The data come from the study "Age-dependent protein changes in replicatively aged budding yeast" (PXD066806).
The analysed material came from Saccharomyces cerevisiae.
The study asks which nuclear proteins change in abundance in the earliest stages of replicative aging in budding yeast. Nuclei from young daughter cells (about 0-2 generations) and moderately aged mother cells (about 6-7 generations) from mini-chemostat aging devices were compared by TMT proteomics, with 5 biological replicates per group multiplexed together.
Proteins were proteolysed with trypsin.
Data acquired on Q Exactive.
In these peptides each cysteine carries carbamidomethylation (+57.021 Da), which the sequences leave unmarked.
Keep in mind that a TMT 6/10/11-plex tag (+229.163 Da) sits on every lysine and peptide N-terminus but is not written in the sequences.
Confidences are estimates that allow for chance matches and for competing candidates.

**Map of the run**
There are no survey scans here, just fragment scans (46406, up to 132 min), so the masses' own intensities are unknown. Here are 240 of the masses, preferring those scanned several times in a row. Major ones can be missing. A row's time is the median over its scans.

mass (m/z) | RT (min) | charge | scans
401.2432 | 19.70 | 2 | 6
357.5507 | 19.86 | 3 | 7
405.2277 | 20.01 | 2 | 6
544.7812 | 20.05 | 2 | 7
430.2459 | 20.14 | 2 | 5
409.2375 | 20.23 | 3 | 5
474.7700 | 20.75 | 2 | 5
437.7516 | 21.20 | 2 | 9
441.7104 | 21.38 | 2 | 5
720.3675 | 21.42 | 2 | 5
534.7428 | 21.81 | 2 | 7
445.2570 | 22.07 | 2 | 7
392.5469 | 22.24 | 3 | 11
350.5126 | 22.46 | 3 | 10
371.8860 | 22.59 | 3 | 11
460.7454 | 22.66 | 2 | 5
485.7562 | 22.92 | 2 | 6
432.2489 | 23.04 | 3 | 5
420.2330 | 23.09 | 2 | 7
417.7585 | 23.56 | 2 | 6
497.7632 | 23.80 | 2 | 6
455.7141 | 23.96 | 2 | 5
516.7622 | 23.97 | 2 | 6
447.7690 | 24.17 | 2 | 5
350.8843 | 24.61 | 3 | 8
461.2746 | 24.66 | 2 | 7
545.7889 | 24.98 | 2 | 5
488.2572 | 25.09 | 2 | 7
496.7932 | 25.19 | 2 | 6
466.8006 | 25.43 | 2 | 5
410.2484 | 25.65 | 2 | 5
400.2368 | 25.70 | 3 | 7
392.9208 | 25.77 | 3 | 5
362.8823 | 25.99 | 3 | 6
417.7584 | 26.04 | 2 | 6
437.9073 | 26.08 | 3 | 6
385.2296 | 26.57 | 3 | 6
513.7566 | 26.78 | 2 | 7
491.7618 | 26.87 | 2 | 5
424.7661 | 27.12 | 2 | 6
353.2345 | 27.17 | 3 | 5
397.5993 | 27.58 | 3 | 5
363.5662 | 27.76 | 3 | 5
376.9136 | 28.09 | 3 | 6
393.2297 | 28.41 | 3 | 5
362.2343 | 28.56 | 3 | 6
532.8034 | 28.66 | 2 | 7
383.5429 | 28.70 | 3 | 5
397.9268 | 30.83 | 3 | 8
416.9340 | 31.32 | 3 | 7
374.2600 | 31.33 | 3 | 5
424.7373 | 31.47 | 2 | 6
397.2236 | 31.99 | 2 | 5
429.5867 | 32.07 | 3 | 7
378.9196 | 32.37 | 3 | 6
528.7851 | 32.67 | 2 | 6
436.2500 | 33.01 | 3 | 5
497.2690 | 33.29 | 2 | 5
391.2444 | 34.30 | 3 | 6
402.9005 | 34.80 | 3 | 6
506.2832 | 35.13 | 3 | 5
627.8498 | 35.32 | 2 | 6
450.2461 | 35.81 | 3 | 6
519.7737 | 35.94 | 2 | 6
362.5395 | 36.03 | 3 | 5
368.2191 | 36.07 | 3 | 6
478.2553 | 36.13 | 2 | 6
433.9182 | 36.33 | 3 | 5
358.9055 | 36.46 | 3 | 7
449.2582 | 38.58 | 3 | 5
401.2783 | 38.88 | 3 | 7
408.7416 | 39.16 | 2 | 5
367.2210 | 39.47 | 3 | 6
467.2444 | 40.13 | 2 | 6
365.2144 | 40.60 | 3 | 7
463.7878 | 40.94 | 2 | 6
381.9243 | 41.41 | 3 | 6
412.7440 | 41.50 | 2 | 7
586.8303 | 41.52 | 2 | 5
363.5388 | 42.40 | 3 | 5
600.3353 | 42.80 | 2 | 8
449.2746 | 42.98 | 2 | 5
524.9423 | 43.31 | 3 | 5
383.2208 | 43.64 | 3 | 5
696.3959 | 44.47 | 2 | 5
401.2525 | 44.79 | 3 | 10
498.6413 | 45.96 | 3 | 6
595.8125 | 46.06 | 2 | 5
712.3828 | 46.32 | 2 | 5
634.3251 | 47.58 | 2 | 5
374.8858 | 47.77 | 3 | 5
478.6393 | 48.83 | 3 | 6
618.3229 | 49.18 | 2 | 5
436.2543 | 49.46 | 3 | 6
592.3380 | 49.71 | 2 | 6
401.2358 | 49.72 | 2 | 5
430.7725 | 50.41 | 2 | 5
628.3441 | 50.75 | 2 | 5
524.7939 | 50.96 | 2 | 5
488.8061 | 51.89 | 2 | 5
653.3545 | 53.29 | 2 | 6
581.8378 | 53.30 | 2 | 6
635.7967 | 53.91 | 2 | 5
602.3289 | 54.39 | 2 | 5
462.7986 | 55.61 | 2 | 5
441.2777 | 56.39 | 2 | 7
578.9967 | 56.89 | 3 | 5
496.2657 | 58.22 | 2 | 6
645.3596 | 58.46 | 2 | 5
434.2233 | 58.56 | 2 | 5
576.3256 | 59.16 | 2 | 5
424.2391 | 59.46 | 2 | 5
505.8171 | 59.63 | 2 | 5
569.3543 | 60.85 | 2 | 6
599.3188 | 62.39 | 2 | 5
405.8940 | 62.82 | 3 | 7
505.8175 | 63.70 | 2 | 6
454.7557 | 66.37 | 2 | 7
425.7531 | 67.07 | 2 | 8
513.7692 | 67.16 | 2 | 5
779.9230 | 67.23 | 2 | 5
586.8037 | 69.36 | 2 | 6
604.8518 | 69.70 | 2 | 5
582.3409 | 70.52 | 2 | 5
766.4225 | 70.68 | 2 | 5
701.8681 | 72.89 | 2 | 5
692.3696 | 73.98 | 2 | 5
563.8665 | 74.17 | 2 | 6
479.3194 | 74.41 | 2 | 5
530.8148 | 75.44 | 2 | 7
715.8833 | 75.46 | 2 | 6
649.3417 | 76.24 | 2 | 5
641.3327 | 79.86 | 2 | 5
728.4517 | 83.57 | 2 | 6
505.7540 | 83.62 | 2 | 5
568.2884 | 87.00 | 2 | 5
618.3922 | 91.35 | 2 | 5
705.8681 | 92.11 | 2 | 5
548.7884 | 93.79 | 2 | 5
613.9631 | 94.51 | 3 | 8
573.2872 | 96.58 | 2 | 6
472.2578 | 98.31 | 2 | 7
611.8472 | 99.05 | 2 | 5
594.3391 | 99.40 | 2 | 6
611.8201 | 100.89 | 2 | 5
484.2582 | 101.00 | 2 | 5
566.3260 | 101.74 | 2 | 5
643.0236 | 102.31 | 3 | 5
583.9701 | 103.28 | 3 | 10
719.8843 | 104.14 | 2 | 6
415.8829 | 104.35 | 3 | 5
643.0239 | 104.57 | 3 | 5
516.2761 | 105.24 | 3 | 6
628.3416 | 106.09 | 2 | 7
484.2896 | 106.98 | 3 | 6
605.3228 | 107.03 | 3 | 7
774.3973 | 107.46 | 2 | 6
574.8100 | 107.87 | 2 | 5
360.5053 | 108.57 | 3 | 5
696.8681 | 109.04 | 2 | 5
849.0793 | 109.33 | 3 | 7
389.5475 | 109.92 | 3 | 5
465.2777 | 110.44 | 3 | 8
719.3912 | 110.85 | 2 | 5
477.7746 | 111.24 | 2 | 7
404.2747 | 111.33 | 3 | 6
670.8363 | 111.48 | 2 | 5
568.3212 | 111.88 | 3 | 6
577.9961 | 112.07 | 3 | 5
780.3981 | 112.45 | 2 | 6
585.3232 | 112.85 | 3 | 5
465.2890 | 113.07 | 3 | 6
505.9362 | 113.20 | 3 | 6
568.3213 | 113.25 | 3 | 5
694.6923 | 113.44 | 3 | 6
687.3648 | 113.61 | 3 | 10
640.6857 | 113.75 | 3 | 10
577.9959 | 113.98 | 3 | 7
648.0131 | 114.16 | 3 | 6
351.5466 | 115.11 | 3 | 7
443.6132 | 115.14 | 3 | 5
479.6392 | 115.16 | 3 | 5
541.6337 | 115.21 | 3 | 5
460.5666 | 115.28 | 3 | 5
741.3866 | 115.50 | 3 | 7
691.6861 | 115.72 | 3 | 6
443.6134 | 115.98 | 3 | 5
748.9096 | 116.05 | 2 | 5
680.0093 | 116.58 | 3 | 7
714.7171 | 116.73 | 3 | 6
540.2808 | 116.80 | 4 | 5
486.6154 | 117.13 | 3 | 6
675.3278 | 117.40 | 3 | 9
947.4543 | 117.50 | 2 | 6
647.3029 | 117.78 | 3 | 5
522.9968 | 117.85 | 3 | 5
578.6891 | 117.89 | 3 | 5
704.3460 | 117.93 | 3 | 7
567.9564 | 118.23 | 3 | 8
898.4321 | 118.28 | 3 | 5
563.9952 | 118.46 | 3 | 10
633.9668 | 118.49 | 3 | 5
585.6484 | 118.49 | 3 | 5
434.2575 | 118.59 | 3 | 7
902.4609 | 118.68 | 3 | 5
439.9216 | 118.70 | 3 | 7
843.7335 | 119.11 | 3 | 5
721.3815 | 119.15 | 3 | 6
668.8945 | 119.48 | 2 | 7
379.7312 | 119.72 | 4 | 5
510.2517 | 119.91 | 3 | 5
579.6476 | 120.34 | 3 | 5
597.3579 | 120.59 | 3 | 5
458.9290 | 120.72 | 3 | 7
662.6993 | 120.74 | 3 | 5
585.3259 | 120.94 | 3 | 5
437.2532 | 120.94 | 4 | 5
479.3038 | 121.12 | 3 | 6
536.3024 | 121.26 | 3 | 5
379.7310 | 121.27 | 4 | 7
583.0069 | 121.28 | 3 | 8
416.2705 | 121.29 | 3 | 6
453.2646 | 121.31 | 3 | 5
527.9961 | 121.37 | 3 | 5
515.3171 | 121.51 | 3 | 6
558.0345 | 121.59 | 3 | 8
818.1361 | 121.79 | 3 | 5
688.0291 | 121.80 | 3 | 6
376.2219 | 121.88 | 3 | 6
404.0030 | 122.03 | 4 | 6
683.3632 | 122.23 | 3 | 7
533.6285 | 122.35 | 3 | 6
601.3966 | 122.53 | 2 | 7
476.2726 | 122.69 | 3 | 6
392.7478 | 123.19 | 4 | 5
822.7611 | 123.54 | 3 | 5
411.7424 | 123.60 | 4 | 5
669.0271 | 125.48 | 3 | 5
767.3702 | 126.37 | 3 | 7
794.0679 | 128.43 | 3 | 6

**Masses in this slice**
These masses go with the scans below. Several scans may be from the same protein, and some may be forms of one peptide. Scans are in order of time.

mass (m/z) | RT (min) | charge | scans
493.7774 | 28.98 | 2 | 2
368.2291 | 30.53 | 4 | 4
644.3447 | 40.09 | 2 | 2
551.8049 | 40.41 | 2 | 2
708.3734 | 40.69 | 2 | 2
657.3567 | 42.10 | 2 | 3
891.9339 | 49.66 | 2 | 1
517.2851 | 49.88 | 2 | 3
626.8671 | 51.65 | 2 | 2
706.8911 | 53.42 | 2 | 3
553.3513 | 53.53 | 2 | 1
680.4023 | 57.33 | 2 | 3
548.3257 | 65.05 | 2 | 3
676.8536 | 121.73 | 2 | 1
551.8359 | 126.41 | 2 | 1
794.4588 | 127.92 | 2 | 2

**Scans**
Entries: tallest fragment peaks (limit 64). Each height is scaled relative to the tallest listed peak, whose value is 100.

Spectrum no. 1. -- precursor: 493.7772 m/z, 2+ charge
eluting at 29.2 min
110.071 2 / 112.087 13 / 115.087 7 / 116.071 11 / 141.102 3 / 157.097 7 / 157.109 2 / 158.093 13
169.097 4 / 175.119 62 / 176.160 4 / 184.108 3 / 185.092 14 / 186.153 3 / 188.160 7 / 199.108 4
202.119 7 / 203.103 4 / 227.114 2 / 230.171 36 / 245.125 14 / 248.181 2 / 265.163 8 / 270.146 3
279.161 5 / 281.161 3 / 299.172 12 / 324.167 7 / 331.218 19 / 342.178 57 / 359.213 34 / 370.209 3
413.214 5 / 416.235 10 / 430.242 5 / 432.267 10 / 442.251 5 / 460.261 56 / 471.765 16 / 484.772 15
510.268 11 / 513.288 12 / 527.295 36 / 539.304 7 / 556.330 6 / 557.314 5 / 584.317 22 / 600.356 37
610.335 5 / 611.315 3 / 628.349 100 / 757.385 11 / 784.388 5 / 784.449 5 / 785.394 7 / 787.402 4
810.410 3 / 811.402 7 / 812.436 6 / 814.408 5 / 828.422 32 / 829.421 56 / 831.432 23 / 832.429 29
Ions assigned: 175.12 y1 +R | 430.24 y4 +APS | 527.30 y5 +P | 359.21 b1 +E | 460.26 b2 +T | 557.31 b3 +P | 628.35 b4 +A | 812.44 b6 +PS | 157.11 y1-H2O | 158.09 y1-NH3 | 245.13 y2-NH3 | 342.18 y3-NH3 | 413.21 y4-NH3 | 510.27 y5-NH3 | 611.32 y6-NH3 | 442.25 b2-H2O | 539.30 b3-H2O | 610.34 b4-H2O | 331.22 a1 | 432.27 a2 | 600.36 a4 | 484.77 p-H2O^2 | 141.10 internal PA-CO | 157.10 internal PS-CO | 169.10 internal PA | 185.09 internal PS | 199.11 internal TP | 270.15 internal TPA | 112.09 imm. R-NH3 | 230.17 cleaved tag
Candidates:
- ETPAPSR, probability 95%
Protein: Acetolactate synthase small subunit, mitochondrial (ILV6, P25605)

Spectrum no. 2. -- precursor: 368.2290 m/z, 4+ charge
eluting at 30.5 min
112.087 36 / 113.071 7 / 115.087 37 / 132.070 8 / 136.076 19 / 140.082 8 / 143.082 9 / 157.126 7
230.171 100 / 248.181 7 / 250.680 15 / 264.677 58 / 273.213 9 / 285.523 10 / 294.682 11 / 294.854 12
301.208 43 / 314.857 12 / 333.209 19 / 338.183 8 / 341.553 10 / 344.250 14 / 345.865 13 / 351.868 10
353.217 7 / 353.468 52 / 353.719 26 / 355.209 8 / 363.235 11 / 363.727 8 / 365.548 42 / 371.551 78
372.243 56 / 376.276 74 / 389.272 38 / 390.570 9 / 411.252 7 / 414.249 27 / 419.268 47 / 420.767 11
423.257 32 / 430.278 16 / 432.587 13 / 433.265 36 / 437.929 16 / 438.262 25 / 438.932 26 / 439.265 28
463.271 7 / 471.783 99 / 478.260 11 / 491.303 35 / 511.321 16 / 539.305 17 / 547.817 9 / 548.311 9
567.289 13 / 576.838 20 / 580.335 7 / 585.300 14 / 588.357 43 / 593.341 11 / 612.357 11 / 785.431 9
Ions assigned: 376.28 y1 +K | 491.30 y2 +D | 588.36 y3 +P | 294.68 y3^2 | 423.26 y5^2 +TR | 471.78 y6^2 +P | 314.86 y6^3 | 390.57 y8^3 +AR | 301.21 b1 +A | 372.24 b2 +A | 264.68 b3^2 +R | 363.73 b5^2 +PT | 294.85 b6^3 +R | 547.82 b8^2 +PD | 365.55 b8^3 | 414.25 y5-H2O^2 | 463.27 y6-NH3^2 | 576.84 y8-NH3^2 | 511.32 b3-NH3 | 433.27 b6-NH3^2 | 539.31 b8-NH3^2 | 273.21 a1 | 344.25 a2 | 355.21 internal RPT | 567.29 internal PTRPD | 112.09 imm. R-NH3 | 230.17 cleaved tag
Candidates:
- AARPTRPDK, probability 99%
Protein: Large ribosomal subunit protein eL15A (RPL15A, P05748) (or a close relative)

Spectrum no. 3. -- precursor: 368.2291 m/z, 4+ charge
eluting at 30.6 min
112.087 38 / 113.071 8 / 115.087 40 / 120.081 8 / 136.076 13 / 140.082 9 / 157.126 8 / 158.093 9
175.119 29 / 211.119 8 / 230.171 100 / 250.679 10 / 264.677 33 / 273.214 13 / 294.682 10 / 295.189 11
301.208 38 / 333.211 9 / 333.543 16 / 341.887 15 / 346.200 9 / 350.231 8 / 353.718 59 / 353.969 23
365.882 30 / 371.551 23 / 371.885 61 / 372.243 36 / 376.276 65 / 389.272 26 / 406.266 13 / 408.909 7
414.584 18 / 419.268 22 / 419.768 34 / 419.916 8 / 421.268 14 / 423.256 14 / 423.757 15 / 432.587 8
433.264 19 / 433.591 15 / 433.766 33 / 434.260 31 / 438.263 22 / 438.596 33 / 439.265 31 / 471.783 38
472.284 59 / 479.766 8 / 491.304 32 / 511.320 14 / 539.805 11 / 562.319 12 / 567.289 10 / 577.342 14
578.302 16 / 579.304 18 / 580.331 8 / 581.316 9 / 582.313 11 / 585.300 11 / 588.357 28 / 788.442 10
The same precursor as scan 2 and at about the same time. Recurring here: that scan's b2, b3^2, y1, y2, y3, y3^2, y5^2 and y6^2.
Ions assigned: 376.28 y1 +K | 491.30 y2 +D | 588.36 y3 +P | 294.68 y3^2 | 423.26 y5^2 +TR | 471.78 y6^2 +P | 301.21 b1 +A | 372.24 b2 +A | 264.68 b3^2 +R | 511.32 b3-NH3 | 433.26 b6-NH3^2 | 273.21 a1 | 567.29 internal PTRPD | 112.09 imm. R-NH3 | 230.17 cleaved tag | 423.76 y5^2 13C
Candidates:
- AARPTRPDK, probability 99%
Protein: Large ribosomal subunit protein eL15A (RPL15A, P05748) (or a close relative)

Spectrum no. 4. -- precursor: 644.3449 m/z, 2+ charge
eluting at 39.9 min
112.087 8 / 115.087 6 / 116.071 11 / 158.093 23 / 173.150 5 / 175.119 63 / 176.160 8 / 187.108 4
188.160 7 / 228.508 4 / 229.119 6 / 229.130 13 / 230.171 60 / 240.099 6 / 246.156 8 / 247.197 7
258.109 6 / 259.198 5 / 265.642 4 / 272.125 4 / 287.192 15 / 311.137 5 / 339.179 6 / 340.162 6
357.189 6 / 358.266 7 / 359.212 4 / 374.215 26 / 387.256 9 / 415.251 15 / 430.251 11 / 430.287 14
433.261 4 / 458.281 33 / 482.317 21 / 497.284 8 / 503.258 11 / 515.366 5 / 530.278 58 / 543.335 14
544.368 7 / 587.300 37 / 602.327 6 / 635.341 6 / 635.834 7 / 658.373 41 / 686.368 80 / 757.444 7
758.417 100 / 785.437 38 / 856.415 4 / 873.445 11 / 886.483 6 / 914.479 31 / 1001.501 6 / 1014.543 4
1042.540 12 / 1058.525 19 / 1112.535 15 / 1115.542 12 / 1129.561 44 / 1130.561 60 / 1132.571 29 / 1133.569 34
Ions assigned: 175.12 y1 +R | 246.16 y2 +A | 374.22 y3 +Q | 503.26 y4 +E | 602.33 y5 +V | 758.42 y7 +GV | 873.45 y8 +D | 1001.50 y9 +Q | 287.19 b1 +G | 415.25 b2 +Q | 530.28 b3 +D | 587.30 b4 +G | 686.37 b5 +V | 785.44 b6 +V | 914.48 b7 +E | 1042.54 b8 +Q | 158.09 y1-NH3 | 229.13 y2-NH3 | 357.19 y3-NH3 | 856.42 y8-NH3 | 259.20 a1 | 387.26 a2 | 658.37 a5 | 757.44 a6 | 886.48 a7 | 1014.54 a8 | 635.34 p-H2O^2 | 635.83 p-NH3^2 | 229.12 internal VE | 240.10 internal EQ-H2O | 258.11 internal EQ | 272.13 internal DGV | 112.09 imm. R-NH3 | 230.17 cleaved tag
Candidates:
- GQDGVVEQAR, probability 99%
Protein: Acetolactate synthase small subunit, mitochondrial (ILV6, P25605)

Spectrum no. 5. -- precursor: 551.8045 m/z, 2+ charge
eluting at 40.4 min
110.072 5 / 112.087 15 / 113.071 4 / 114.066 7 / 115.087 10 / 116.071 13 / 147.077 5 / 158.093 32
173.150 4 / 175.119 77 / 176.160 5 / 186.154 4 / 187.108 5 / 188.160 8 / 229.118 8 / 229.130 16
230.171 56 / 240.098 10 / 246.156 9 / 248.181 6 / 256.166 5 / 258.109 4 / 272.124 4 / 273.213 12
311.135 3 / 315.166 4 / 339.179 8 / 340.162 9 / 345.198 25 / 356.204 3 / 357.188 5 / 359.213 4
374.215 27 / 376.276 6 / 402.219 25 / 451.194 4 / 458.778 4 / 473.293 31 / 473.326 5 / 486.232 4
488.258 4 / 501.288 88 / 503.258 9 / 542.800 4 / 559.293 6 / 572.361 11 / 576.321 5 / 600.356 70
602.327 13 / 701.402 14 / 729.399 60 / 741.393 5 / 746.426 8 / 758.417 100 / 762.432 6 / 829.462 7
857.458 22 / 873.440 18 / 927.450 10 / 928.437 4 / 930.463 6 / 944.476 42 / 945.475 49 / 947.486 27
Against scan 4, this peptide measures about 185.08 Da lighter. Shared peaks include that scan's y1, y2, y3, y4, y5 and y7. Moved by the same mass: scan 4's b3 to 345.20 (b1 here), b4 to 402.22 (b2 here), b5 to 501.29 (b3 here), b6 to 600.36 (b4 here), b7 to 729.40 (b5 here).
Ions assigned: 175.12 y1 +R | 246.16 y2 +A | 374.22 y3 +Q | 503.26 y4 +E | 602.33 y5 +V | 701.40 y6 +V | 758.42 y7 +G | 345.20 b1 +D | 402.22 b2 +G | 501.29 b3 +V | 600.36 b4 +V | 729.40 b5 +E | 857.46 b6 +Q | 158.09 y1-NH3 | 229.13 y2-NH3 | 356.20 y3-H2O | 357.19 y3-NH3 | 486.23 y4-NH3 | 741.39 y7-NH3 | 473.29 a3 | 572.36 a4 | 829.46 a6 | 542.80 p-H2O^2 | 229.12 internal VE | 240.10 internal EQ-H2O | 256.17 internal GVV | 258.11 internal EQ | 112.09 imm. R-NH3 | 230.17 cleaved tag
Candidates:
- DGVVEQAR, probability 99%
Protein: Acetolactate synthase small subunit, mitochondrial (ILV6, P25605)

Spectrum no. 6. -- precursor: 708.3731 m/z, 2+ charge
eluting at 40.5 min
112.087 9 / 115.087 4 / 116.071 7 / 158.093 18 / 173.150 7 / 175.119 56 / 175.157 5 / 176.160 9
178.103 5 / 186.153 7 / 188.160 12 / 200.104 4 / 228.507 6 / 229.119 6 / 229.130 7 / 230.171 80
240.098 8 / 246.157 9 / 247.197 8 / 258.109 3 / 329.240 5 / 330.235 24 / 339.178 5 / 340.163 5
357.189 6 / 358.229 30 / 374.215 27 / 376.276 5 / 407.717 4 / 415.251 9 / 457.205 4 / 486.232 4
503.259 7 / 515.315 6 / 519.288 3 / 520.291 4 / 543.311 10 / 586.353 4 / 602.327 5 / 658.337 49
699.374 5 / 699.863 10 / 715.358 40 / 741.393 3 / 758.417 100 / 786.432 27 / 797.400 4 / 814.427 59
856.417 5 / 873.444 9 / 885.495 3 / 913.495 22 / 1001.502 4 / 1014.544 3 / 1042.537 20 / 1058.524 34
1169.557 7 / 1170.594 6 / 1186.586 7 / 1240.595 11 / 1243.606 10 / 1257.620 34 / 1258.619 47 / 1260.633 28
Against scan 4, the neutral mass is about 128.06 Da heavier. Recurring here: that scan's y1, y2, y3, y4, y5, y7, y8 and y9. Moved by the same mass: scan 4's b1 to 415.25 (b2 here), b2 to 543.31 (b3 here), b3 to 658.34 (b4 here), b4 to 715.36 (b5 here), b5 to 814.43 (b6 here).
Ions assigned: 175.12 y1 +R | 246.16 y2 +A | 374.22 y3 +Q | 503.26 y4 +E | 602.33 y5 +V | 758.42 y7 +GV | 873.44 y8 +D | 1001.50 y9 +Q | 1058.52 y10 +G | 358.23 b1 +Q | 415.25 b2 +G | 543.31 b3 +Q | 658.34 b4 +D | 715.36 b5 +G | 814.43 b6 +V | 913.50 b7 +V | 1042.54 b8 +E | 1170.59 b9 +Q | 158.09 y1-NH3 | 229.13 y2-NH3 | 357.19 y3-NH3 | 486.23 y4-NH3 | 741.39 y7-NH3 | 856.42 y8-NH3 | 797.40 b6-NH3 | 330.24 a1 | 515.32 a3 | 786.43 a6 | 885.50 a7 | 1014.54 a8 | 699.37 p-H2O^2 | 699.86 p-NH3^2 | 200.10 internal QA | 229.12 internal VE | 240.10 internal EQ-H2O | 258.11 internal EQ | 112.09 imm. R-NH3 | 230.17 cleaved tag
Candidates:
- QGQDGVVEQAR, probability 99%
Protein: Acetolactate synthase small subunit, mitochondrial (ILV6, P25605)

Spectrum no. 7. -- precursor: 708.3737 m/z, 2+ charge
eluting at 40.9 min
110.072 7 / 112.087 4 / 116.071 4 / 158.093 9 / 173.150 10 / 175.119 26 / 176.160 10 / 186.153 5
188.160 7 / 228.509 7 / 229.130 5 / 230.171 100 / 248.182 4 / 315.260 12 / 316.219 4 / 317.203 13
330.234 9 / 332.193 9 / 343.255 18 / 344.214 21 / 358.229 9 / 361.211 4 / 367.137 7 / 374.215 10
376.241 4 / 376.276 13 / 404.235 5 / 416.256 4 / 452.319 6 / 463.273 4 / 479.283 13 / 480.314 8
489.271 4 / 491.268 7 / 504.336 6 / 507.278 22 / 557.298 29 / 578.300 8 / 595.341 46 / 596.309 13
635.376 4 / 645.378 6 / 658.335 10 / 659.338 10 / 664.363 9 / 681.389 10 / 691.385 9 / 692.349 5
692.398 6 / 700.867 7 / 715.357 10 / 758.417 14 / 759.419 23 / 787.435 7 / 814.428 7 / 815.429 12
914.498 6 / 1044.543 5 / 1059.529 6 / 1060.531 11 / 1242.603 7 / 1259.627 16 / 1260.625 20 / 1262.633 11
The same precursor as scan 6 and at about the same time. Shared peaks include that scan's b1, b4, b5, b6, y1, y3 and y7.
Ions assigned: 175.12 y1 +R | 374.22 y3 +QA | 758.42 y7 | 358.23 b1 +Q | 658.34 b4 +GQD | 715.36 b5 +G | 814.43 b6 +V | 158.09 y1-NH3 | 229.13 y2-NH3 | 330.23 a1 | 112.09 imm. R-NH3 | 230.17 cleaved tag
Candidates:
- QGQDGVVEQAR, probability 85%
Protein: Acetolactate synthase small subunit, mitochondrial (ILV6, P25605)

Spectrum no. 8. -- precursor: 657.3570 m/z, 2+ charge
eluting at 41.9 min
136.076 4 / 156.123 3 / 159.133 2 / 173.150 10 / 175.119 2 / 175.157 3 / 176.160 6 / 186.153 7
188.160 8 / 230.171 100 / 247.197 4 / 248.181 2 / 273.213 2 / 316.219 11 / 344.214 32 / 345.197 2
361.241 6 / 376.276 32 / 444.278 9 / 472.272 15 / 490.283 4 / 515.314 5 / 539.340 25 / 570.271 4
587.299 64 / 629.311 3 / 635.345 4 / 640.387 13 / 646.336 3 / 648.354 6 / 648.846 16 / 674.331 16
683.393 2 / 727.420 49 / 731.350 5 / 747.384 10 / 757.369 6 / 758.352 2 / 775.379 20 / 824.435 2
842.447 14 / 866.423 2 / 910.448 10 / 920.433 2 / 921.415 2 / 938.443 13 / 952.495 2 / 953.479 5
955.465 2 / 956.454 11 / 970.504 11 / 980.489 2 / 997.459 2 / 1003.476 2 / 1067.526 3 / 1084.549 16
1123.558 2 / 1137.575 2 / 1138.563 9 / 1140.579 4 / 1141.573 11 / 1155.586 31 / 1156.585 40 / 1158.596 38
Ions assigned: 376.28 y1 +K | 539.34 y2 +Y | 640.39 y3 +T | 727.42 y4 +S | 842.45 y5 +D | 970.50 y6 +Q | 344.21 b1 +N | 472.27 b2 +Q | 587.30 b3 +D | 674.33 b4 +S | 775.38 b5 +T | 938.44 b6 +Y | 824.44 y5-H2O | 952.50 y6-H2O | 953.48 y6-NH3 | 570.27 b3-NH3 | 757.37 b5-H2O | 758.35 b5-NH3 | 920.43 b6-H2O | 921.42 b6-NH3 | 316.22 a1 | 444.28 a2 | 646.34 a4 | 747.38 a5 | 910.45 a6 | 648.35 p-H2O^2 | 648.85 p-NH3^2 | 136.08 imm. Y | 230.17 cleaved tag
Candidates:
- NQDSTYK, probability 99%
Protein: Large ribosomal subunit protein eL15A (RPL15A, P05748) (or a close relative)

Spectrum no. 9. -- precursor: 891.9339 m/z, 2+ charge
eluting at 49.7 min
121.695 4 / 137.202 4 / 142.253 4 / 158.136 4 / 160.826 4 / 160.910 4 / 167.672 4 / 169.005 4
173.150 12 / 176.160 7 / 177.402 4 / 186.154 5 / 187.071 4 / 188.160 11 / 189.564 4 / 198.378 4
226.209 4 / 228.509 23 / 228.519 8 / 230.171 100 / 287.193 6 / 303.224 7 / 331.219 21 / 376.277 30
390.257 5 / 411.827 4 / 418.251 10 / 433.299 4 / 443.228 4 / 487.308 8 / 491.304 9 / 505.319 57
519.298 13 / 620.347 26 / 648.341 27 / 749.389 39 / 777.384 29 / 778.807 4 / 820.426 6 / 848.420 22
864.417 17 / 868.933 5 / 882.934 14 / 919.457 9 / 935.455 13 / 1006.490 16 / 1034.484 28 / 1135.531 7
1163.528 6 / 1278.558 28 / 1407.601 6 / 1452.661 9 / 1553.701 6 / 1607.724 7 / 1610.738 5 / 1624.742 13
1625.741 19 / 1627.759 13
Ions assigned: 376.28 y1 +K | 505.32 y2 +E | 620.35 y3 +D | 749.39 y4 +E | 864.42 y5 +D | 935.46 y6 +A | 1006.49 y7 +A | 1135.53 y8 +E | 1452.66 y11 +STE | 331.22 b1 +T | 418.25 b2 +S | 519.30 b3 +T | 648.34 b4 +E | 777.38 b5 +E | 848.42 b6 +A | 919.46 b7 +A | 1034.48 b8 +D | 1163.53 b9 +E | 1278.56 b10 +D | 1407.60 b11 +E | 487.31 y2-H2O | 303.22 a1 | 390.26 a2 | 491.30 a3 | 820.43 a6 | 882.93 p-H2O^2 | 187.07 internal AD | 230.17 cleaved tag
Candidates:
- TSTEEAADEDEK, probability 99%
Protein: Acetolactate synthase small subunit, mitochondrial (ILV6, P25605)

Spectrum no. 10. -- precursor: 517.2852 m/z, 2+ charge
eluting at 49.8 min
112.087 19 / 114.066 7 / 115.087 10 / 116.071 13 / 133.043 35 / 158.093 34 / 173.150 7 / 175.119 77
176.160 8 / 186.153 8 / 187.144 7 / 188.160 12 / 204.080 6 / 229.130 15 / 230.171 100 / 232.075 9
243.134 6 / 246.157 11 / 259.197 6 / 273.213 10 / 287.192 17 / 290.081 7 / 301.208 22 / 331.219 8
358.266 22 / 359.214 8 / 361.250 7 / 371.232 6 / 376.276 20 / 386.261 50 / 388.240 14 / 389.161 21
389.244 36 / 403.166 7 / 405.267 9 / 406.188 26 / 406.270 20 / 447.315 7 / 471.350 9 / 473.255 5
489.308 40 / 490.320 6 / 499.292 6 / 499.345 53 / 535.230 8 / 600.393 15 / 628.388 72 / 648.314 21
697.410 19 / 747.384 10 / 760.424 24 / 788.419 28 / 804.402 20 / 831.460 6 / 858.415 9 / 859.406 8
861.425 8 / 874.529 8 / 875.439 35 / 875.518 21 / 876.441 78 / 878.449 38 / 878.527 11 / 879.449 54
Ions assigned: 175.12 y1 +R | 246.16 y2 +A | 406.19 y3 +C | 535.23 y4 +E | 648.31 y5 +L | 747.38 y6 +V | 287.19 b1 +G | 386.26 b2 +V | 499.35 b3 +L | 628.39 b4 +E | 788.42 b5 +C | 158.09 y1-NH3 | 229.13 y2-NH3 | 389.16 y3-NH3 | 259.20 a1 | 358.27 a2 | 471.35 a3 | 600.39 a4 | 760.42 a5 | 403.17 internal LEC | 112.09 imm. R-NH3 | 133.04 imm. C(cam) | 230.17 cleaved tag
Candidates:
- GVLECAR, probability 99%
Protein: Acetolactate synthase small subunit, mitochondrial (ILV6, P25605)

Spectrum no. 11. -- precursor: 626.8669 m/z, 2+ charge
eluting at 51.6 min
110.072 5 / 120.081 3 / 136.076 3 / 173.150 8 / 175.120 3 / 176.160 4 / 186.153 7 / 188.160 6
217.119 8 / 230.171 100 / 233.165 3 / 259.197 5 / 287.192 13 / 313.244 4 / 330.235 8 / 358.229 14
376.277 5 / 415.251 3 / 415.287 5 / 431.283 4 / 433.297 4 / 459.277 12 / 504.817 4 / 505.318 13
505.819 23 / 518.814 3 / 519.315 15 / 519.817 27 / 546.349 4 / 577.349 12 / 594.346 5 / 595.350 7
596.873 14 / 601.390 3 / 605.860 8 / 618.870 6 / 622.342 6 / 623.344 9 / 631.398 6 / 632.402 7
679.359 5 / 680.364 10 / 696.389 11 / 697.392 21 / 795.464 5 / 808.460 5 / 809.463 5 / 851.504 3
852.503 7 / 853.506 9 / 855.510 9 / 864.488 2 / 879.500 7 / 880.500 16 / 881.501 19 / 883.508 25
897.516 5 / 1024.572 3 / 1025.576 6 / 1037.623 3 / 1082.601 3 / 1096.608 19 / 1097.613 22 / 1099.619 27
Ions assigned: 217.12 y2 +PT | 631.40 y4 +GK | 287.19 b1 +G | 358.23 b2 +A | 459.28 b3 +T | 622.34 b4 +Y | 679.36 b5 +G | 518.81 b6^2 +K | 259.20 a1 | 330.24 a2 | 431.28 a3 | 594.35 a4 | 136.08 imm. Y | 230.17 cleaved tag
Candidates:
- GATYGKPT, probability 70%
Protein: Large ribosomal subunit protein eL15A (RPL15A, P05748) (or a close relative), if the peptide is right

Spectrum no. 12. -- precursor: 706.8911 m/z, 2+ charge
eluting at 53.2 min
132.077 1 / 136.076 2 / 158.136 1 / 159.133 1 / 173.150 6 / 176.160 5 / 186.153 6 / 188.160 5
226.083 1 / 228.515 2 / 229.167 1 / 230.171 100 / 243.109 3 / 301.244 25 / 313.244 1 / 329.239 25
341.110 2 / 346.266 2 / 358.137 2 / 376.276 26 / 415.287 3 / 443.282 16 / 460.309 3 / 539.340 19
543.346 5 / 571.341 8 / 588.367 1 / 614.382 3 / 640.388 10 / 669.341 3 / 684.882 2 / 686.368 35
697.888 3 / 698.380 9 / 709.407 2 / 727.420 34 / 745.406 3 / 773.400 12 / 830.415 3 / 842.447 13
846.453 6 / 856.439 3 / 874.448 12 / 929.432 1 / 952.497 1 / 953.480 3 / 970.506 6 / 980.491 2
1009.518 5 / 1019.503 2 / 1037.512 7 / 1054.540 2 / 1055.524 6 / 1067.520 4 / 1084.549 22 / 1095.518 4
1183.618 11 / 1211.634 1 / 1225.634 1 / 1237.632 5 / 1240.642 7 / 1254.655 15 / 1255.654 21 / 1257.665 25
Relative to scan 8, this peptide measures about 99.07 Da heavier. Recurring here: scan 8's y1, y2, y3, y4, y5 and y6. Shifted by that mass: scan 8's b1 to 443.28 (b2 here), b2 to 571.34 (b3 here), b3 to 686.37 (b4 here), b4 to 773.40 (b5 here), b5 to 874.45 (b6 here).
Ions assigned: 376.28 y1 +K | 539.34 y2 +Y | 640.39 y3 +T | 727.42 y4 +S | 842.45 y5 +D | 970.51 y6 +Q | 1084.55 y7 +N | 329.24 b1 +V | 443.28 b2 +N | 571.34 b3 +Q | 686.37 b4 +D | 773.40 b5 +S | 874.45 b6 +T | 1037.51 b7 +Y | 709.41 y4-H2O | 952.50 y6-H2O | 953.48 y6-NH3 | 1067.52 y7-NH3 | 669.34 b4-NH3 | 856.44 b6-H2O | 1019.50 b7-H2O | 301.24 a1 | 415.29 a2 | 543.35 a3 | 745.41 a5 | 846.45 a6 | 1009.52 a7 | 697.89 p-H2O^2 | 698.38 p-NH3^2 | 243.11 internal NQ | 358.14 internal NQD | 136.08 imm. Y | 230.17 cleaved tag
Candidates:
- VNQDSTYK, probability 99%
Protein: Large ribosomal subunit protein eL15A (RPL15A, P05748) (or a close relative)

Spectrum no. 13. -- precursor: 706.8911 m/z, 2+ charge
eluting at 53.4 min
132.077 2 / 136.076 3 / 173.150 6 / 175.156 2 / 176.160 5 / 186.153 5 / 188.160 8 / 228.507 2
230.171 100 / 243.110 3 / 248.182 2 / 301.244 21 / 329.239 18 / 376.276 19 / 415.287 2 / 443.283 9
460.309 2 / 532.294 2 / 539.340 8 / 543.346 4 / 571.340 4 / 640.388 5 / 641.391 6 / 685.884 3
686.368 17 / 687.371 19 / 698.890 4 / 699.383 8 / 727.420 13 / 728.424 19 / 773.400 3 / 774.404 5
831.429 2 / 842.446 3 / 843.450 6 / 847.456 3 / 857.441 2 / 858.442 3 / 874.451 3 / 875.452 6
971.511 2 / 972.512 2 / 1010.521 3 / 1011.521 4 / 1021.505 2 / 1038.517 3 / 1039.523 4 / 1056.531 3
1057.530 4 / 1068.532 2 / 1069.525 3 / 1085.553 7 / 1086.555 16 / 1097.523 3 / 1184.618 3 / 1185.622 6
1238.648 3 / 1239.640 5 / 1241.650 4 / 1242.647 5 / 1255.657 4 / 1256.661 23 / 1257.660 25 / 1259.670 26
Same precursor as scan 12 and at about the same time. Shared peaks include scan 12's b4, b5, b6, y1, y2, y3, y4 and y5.
Ions assigned: 376.28 y1 +K | 539.34 y2 +Y | 640.39 y3 +T | 727.42 y4 +S | 842.45 y5 +D | 329.24 b1 +V | 443.28 b2 +N | 571.34 b3 +Q | 686.37 b4 +D | 773.40 b5 +S | 874.45 b6 +T | 301.24 a1 | 415.29 a2 | 543.35 a3 | 136.08 imm. Y | 230.17 cleaved tag
Candidates:
- VNQDSTYK, probability 99%
Protein: Large ribosomal subunit protein eL15A (RPL15A, P05748) (or a close relative)

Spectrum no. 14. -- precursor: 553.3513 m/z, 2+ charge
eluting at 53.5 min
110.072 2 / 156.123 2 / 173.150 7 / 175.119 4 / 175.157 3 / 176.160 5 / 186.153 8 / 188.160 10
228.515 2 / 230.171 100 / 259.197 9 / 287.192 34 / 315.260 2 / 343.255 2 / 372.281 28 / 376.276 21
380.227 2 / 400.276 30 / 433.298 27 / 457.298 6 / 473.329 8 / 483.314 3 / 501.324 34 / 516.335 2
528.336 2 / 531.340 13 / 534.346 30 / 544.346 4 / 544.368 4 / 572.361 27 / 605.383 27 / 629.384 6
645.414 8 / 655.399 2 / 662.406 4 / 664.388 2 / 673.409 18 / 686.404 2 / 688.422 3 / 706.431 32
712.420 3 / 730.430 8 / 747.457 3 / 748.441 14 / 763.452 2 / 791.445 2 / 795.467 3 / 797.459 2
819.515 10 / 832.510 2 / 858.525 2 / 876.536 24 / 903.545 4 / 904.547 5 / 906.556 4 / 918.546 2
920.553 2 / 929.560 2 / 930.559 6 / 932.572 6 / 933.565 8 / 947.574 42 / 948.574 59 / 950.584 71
Ions assigned: 376.28 y1 +K | 433.30 y2 +G | 534.35 y3 +T | 605.38 y4 +A | 706.43 y5 +T | 819.52 y6 +L | 287.19 b1 +G | 400.28 b2 +L | 501.32 b3 +T | 572.36 b4 +A | 673.41 b5 +T | 730.43 b6 +G | 516.34 y3-H2O | 688.42 y5-H2O | 483.31 b3-H2O | 655.40 b5-H2O | 712.42 b6-H2O | 259.20 a1 | 372.28 a2 | 473.33 a3 | 544.37 a4 | 645.41 a5 | 544.35 p-H2O^2 | 230.17 cleaved tag
Candidates:
- GLTATGK, probability 90%
Protein: Large ribosomal subunit protein eL15A (RPL15A, P05748) (or a close relative)

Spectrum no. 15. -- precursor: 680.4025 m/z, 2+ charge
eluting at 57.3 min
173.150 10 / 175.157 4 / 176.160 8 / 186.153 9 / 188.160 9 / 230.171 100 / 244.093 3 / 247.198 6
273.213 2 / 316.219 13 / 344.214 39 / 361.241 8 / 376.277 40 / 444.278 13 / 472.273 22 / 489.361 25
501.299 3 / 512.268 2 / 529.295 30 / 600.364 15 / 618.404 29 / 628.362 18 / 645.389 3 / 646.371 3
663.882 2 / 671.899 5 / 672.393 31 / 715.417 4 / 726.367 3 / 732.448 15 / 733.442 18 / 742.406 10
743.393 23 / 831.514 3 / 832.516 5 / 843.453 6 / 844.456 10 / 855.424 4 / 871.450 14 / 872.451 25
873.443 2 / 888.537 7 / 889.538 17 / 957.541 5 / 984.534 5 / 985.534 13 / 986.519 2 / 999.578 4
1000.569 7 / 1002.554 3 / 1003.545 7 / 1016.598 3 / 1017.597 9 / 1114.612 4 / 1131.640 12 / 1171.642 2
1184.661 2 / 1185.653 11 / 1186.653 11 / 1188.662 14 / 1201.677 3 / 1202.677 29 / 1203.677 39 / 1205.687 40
Ions assigned: 376.28 y1 +K | 489.36 y2 +L | 618.40 y3 +E | 732.45 y4 +N | 831.51 y5 +V | 888.54 y6 +G | 1016.60 y7 +Q | 344.21 b1 +N | 472.27 b2 +Q | 529.30 b3 +G | 628.36 b4 +V | 742.41 b5 +N | 871.45 b6 +E | 984.53 b7 +L | 715.42 y4-NH3 | 999.58 y7-NH3 | 512.27 b3-NH3 | 316.22 a1 | 444.28 a2 | 501.30 a3 | 600.36 a4 | 843.45 a6 | 671.90 p-NH3^2 | 230.17 cleaved tag
Candidates:
- NQGVNELK, probability 99%
Protein: Large ribosomal subunit protein eL15A (RPL15A, P05748) (or a close relative)

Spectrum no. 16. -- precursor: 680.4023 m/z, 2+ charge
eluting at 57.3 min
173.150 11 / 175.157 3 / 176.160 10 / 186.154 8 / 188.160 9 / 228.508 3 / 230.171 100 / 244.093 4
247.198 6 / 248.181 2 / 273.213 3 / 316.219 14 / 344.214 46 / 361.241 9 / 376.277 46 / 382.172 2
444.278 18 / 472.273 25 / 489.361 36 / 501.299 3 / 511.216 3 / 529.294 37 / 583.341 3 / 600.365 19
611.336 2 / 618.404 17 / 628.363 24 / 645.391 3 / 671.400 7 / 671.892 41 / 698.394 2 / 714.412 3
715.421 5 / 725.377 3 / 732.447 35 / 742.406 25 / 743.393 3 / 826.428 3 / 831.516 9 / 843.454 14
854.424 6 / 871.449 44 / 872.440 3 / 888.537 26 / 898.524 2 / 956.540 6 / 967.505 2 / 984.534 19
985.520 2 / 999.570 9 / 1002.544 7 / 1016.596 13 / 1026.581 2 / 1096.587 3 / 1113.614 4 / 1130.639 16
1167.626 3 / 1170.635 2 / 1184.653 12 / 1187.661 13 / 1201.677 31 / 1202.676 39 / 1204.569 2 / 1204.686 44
The same precursor as scan 15 and at about the same time. Recurring here: scan 15's b7, y1, y2, y3, y4, y5, y6 and y7.
Ions assigned: 376.28 y1 +K | 489.36 y2 +L | 618.40 y3 +E | 732.45 y4 +N | 831.52 y5 +V | 888.54 y6 +G | 1016.60 y7 +Q | 344.21 b1 +N | 472.27 b2 +Q | 529.29 b3 +G | 628.36 b4 +V | 742.41 b5 +N | 871.45 b6 +E | 984.53 b7 +L | 715.42 y4-NH3 | 999.57 y7-NH3 | 611.34 b4-NH3 | 725.38 b5-NH3 | 854.42 b6-NH3 | 967.51 b7-NH3 | 316.22 a1 | 444.28 a2 | 501.30 a3 | 600.37 a4 | 714.41 a5 | 843.45 a6 | 956.54 a7 | 671.40 p-H2O^2 | 671.89 p-NH3^2 | 244.09 internal NE | 230.17 cleaved tag
Candidates:
- NQGVNELK, probability 99%
Protein: Large ribosomal subunit protein eL15A (RPL15A, P05748) (or a close relative)

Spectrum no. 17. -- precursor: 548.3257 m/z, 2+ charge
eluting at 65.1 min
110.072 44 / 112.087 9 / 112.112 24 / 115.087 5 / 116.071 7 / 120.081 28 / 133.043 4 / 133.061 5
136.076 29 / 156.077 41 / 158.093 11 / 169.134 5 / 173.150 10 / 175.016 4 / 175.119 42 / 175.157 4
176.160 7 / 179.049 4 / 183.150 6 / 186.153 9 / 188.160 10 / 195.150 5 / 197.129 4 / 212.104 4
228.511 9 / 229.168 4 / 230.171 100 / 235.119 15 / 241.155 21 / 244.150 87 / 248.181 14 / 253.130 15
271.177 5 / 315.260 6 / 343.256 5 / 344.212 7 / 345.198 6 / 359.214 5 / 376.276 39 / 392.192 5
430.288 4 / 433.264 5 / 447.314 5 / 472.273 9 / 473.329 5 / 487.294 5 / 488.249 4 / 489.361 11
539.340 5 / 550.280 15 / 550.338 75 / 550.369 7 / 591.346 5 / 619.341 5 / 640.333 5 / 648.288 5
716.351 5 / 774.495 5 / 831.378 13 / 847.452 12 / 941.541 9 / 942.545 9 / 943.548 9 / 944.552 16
Ions assigned: nothing assigned
Candidates: no confident match

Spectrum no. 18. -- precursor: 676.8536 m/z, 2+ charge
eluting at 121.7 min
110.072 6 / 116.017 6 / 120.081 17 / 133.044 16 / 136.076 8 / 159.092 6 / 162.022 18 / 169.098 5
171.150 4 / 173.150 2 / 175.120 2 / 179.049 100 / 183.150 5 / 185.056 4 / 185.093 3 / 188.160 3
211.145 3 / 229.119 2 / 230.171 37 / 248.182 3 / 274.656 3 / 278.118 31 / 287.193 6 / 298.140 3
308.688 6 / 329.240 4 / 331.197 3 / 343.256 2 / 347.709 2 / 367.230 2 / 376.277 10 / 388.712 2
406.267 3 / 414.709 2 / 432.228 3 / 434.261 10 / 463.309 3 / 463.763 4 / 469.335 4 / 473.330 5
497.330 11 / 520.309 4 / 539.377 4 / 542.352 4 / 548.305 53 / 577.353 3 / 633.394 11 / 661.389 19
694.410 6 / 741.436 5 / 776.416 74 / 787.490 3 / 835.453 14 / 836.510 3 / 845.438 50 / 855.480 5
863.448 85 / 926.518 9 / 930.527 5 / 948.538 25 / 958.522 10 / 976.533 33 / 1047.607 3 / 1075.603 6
Ions assigned: 179.05 y1 +C | 278.12 y2 +V | 287.19 b1 +G | 434.26 b2 +F | 548.31 b3 +N | 661.39 b4 +I | 776.42 b5 +D | 863.45 b6 +S | 976.53 b7 +L | 1075.60 b8 +V | 845.44 b6-H2O | 958.52 b7-H2O | 406.27 a2 | 520.31 a3 | 633.39 a4 | 835.45 a6 | 948.54 a7 | 1047.61 a8 | 229.12 internal ID | 120.08 imm. F | 133.04 imm. C(cam) | 230.17 cleaved tag
Candidates:
- GFNIDSLVVC, probability 99%
Protein: Acetolactate synthase small subunit, mitochondrial (ILV6, P25605)

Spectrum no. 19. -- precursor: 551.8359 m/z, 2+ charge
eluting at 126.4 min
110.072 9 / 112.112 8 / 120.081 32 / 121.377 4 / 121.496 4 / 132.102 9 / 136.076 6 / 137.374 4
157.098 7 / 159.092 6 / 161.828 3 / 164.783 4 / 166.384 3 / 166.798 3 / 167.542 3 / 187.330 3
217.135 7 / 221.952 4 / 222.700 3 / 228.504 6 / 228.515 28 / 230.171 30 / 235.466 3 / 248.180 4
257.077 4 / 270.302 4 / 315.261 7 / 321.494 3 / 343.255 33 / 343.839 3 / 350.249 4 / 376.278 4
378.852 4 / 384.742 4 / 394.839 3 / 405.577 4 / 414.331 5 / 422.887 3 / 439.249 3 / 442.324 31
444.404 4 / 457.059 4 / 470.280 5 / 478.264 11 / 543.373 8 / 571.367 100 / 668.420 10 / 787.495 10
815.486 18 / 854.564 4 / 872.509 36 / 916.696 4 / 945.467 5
Ions assigned: 132.10 y1 +L | 343.26 b1 +L | 442.32 b2 +V | 571.37 b3 +E | 668.42 b4 +P | 815.49 b5 +F | 872.51 b6 +G | 315.26 a1 | 414.33 a2 | 543.37 a3 | 787.50 a5 | 157.10 internal GV | 120.08 imm. F | 230.17 cleaved tag
Candidates:
- LVEPFGVL, probability 99%
Protein: Acetolactate synthase small subunit, mitochondrial (ILV6, P25605)

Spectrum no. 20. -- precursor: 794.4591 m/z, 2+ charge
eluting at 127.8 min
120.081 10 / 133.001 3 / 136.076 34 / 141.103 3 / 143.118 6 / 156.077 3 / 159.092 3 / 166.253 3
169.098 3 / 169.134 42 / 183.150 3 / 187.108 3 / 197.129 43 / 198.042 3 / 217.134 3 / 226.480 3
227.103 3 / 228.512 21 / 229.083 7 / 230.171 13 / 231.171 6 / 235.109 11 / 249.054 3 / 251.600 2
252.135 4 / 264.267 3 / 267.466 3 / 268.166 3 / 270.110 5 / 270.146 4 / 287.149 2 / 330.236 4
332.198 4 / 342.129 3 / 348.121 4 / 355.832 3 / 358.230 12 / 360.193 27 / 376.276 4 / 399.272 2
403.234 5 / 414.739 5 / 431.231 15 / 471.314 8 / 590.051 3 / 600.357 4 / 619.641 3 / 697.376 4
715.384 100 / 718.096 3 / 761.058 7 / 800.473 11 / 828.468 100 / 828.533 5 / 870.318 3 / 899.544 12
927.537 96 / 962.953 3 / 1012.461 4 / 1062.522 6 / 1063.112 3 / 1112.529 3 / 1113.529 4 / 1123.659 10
Ions assigned: 231.17 y2 +VL | 358.23 b1 +Q | 471.31 b2 +I | 600.36 b3 +E | 715.38 b4 +D | 828.47 b5 +L | 927.54 b6 +V | 1123.66 b8 +PV | 697.38 b4-H2O | 330.24 a1 | 800.47 a5 | 899.54 a6 | 169.13 internal VP-CO | 197.13 internal VP | 235.11 internal YA | 360.19 internal PVY | 431.23 internal PVYA | 136.08 imm. Y | 230.17 cleaved tag
Candidates:
- QIEDLVPVYAVL, probability 99%
Protein: Acetolactate synthase small subunit, mitochondrial (ILV6, P25605)

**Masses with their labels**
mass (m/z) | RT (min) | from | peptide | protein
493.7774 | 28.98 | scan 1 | ETPAPSR | ILV6
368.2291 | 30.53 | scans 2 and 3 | AARPTRPDK | RPL15A (or a close relative)
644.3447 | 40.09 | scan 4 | GQDGVVEQAR | ILV6
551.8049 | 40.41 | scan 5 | DGVVEQAR | ILV6
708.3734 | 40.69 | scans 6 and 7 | QGQDGVVEQAR | ILV6
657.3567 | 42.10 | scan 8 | NQDSTYK | RPL15A (or a close relative)
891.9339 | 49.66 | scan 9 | TSTEEAADEDEK | ILV6
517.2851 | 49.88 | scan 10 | GVLECAR | ILV6
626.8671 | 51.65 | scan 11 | GATYGKPT (uncertain) | RPL15A (or a close relative), if the peptide is right
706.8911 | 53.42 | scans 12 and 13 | VNQDSTYK | RPL15A (or a close relative)
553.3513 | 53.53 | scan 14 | GLTATGK | RPL15A (or a close relative)
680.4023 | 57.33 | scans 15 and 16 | NQGVNELK | RPL15A (or a close relative)
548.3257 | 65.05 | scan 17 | unassigned | -
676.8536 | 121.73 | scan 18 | GFNIDSLVVC | ILV6
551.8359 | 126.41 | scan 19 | LVEPFGVL | ILV6
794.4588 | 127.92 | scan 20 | QIEDLVPVYAVL | ILV6

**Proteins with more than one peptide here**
- Scans 1, 4, 5, 6, 7, 9, 10, 18, 19 and 20: 9 peptides of Acetolactate synthase small subunit, mitochondrial (ILV6, P25605). These scans cover residues 66-72, 102-111, 126-136, 138-149, 261-272 and 285-296 of its 309 residues.
- Scans 2, 3, 8, 12, 13, 14, 15 and 16: 5 peptides of Large ribosomal subunit protein eL15A (RPL15A, P05748). These scans cover residues 39-47, 86-93, 121-128 and 163-169 of its 204 residues. Each could also come from a close relative. Scan 11 may belong here too.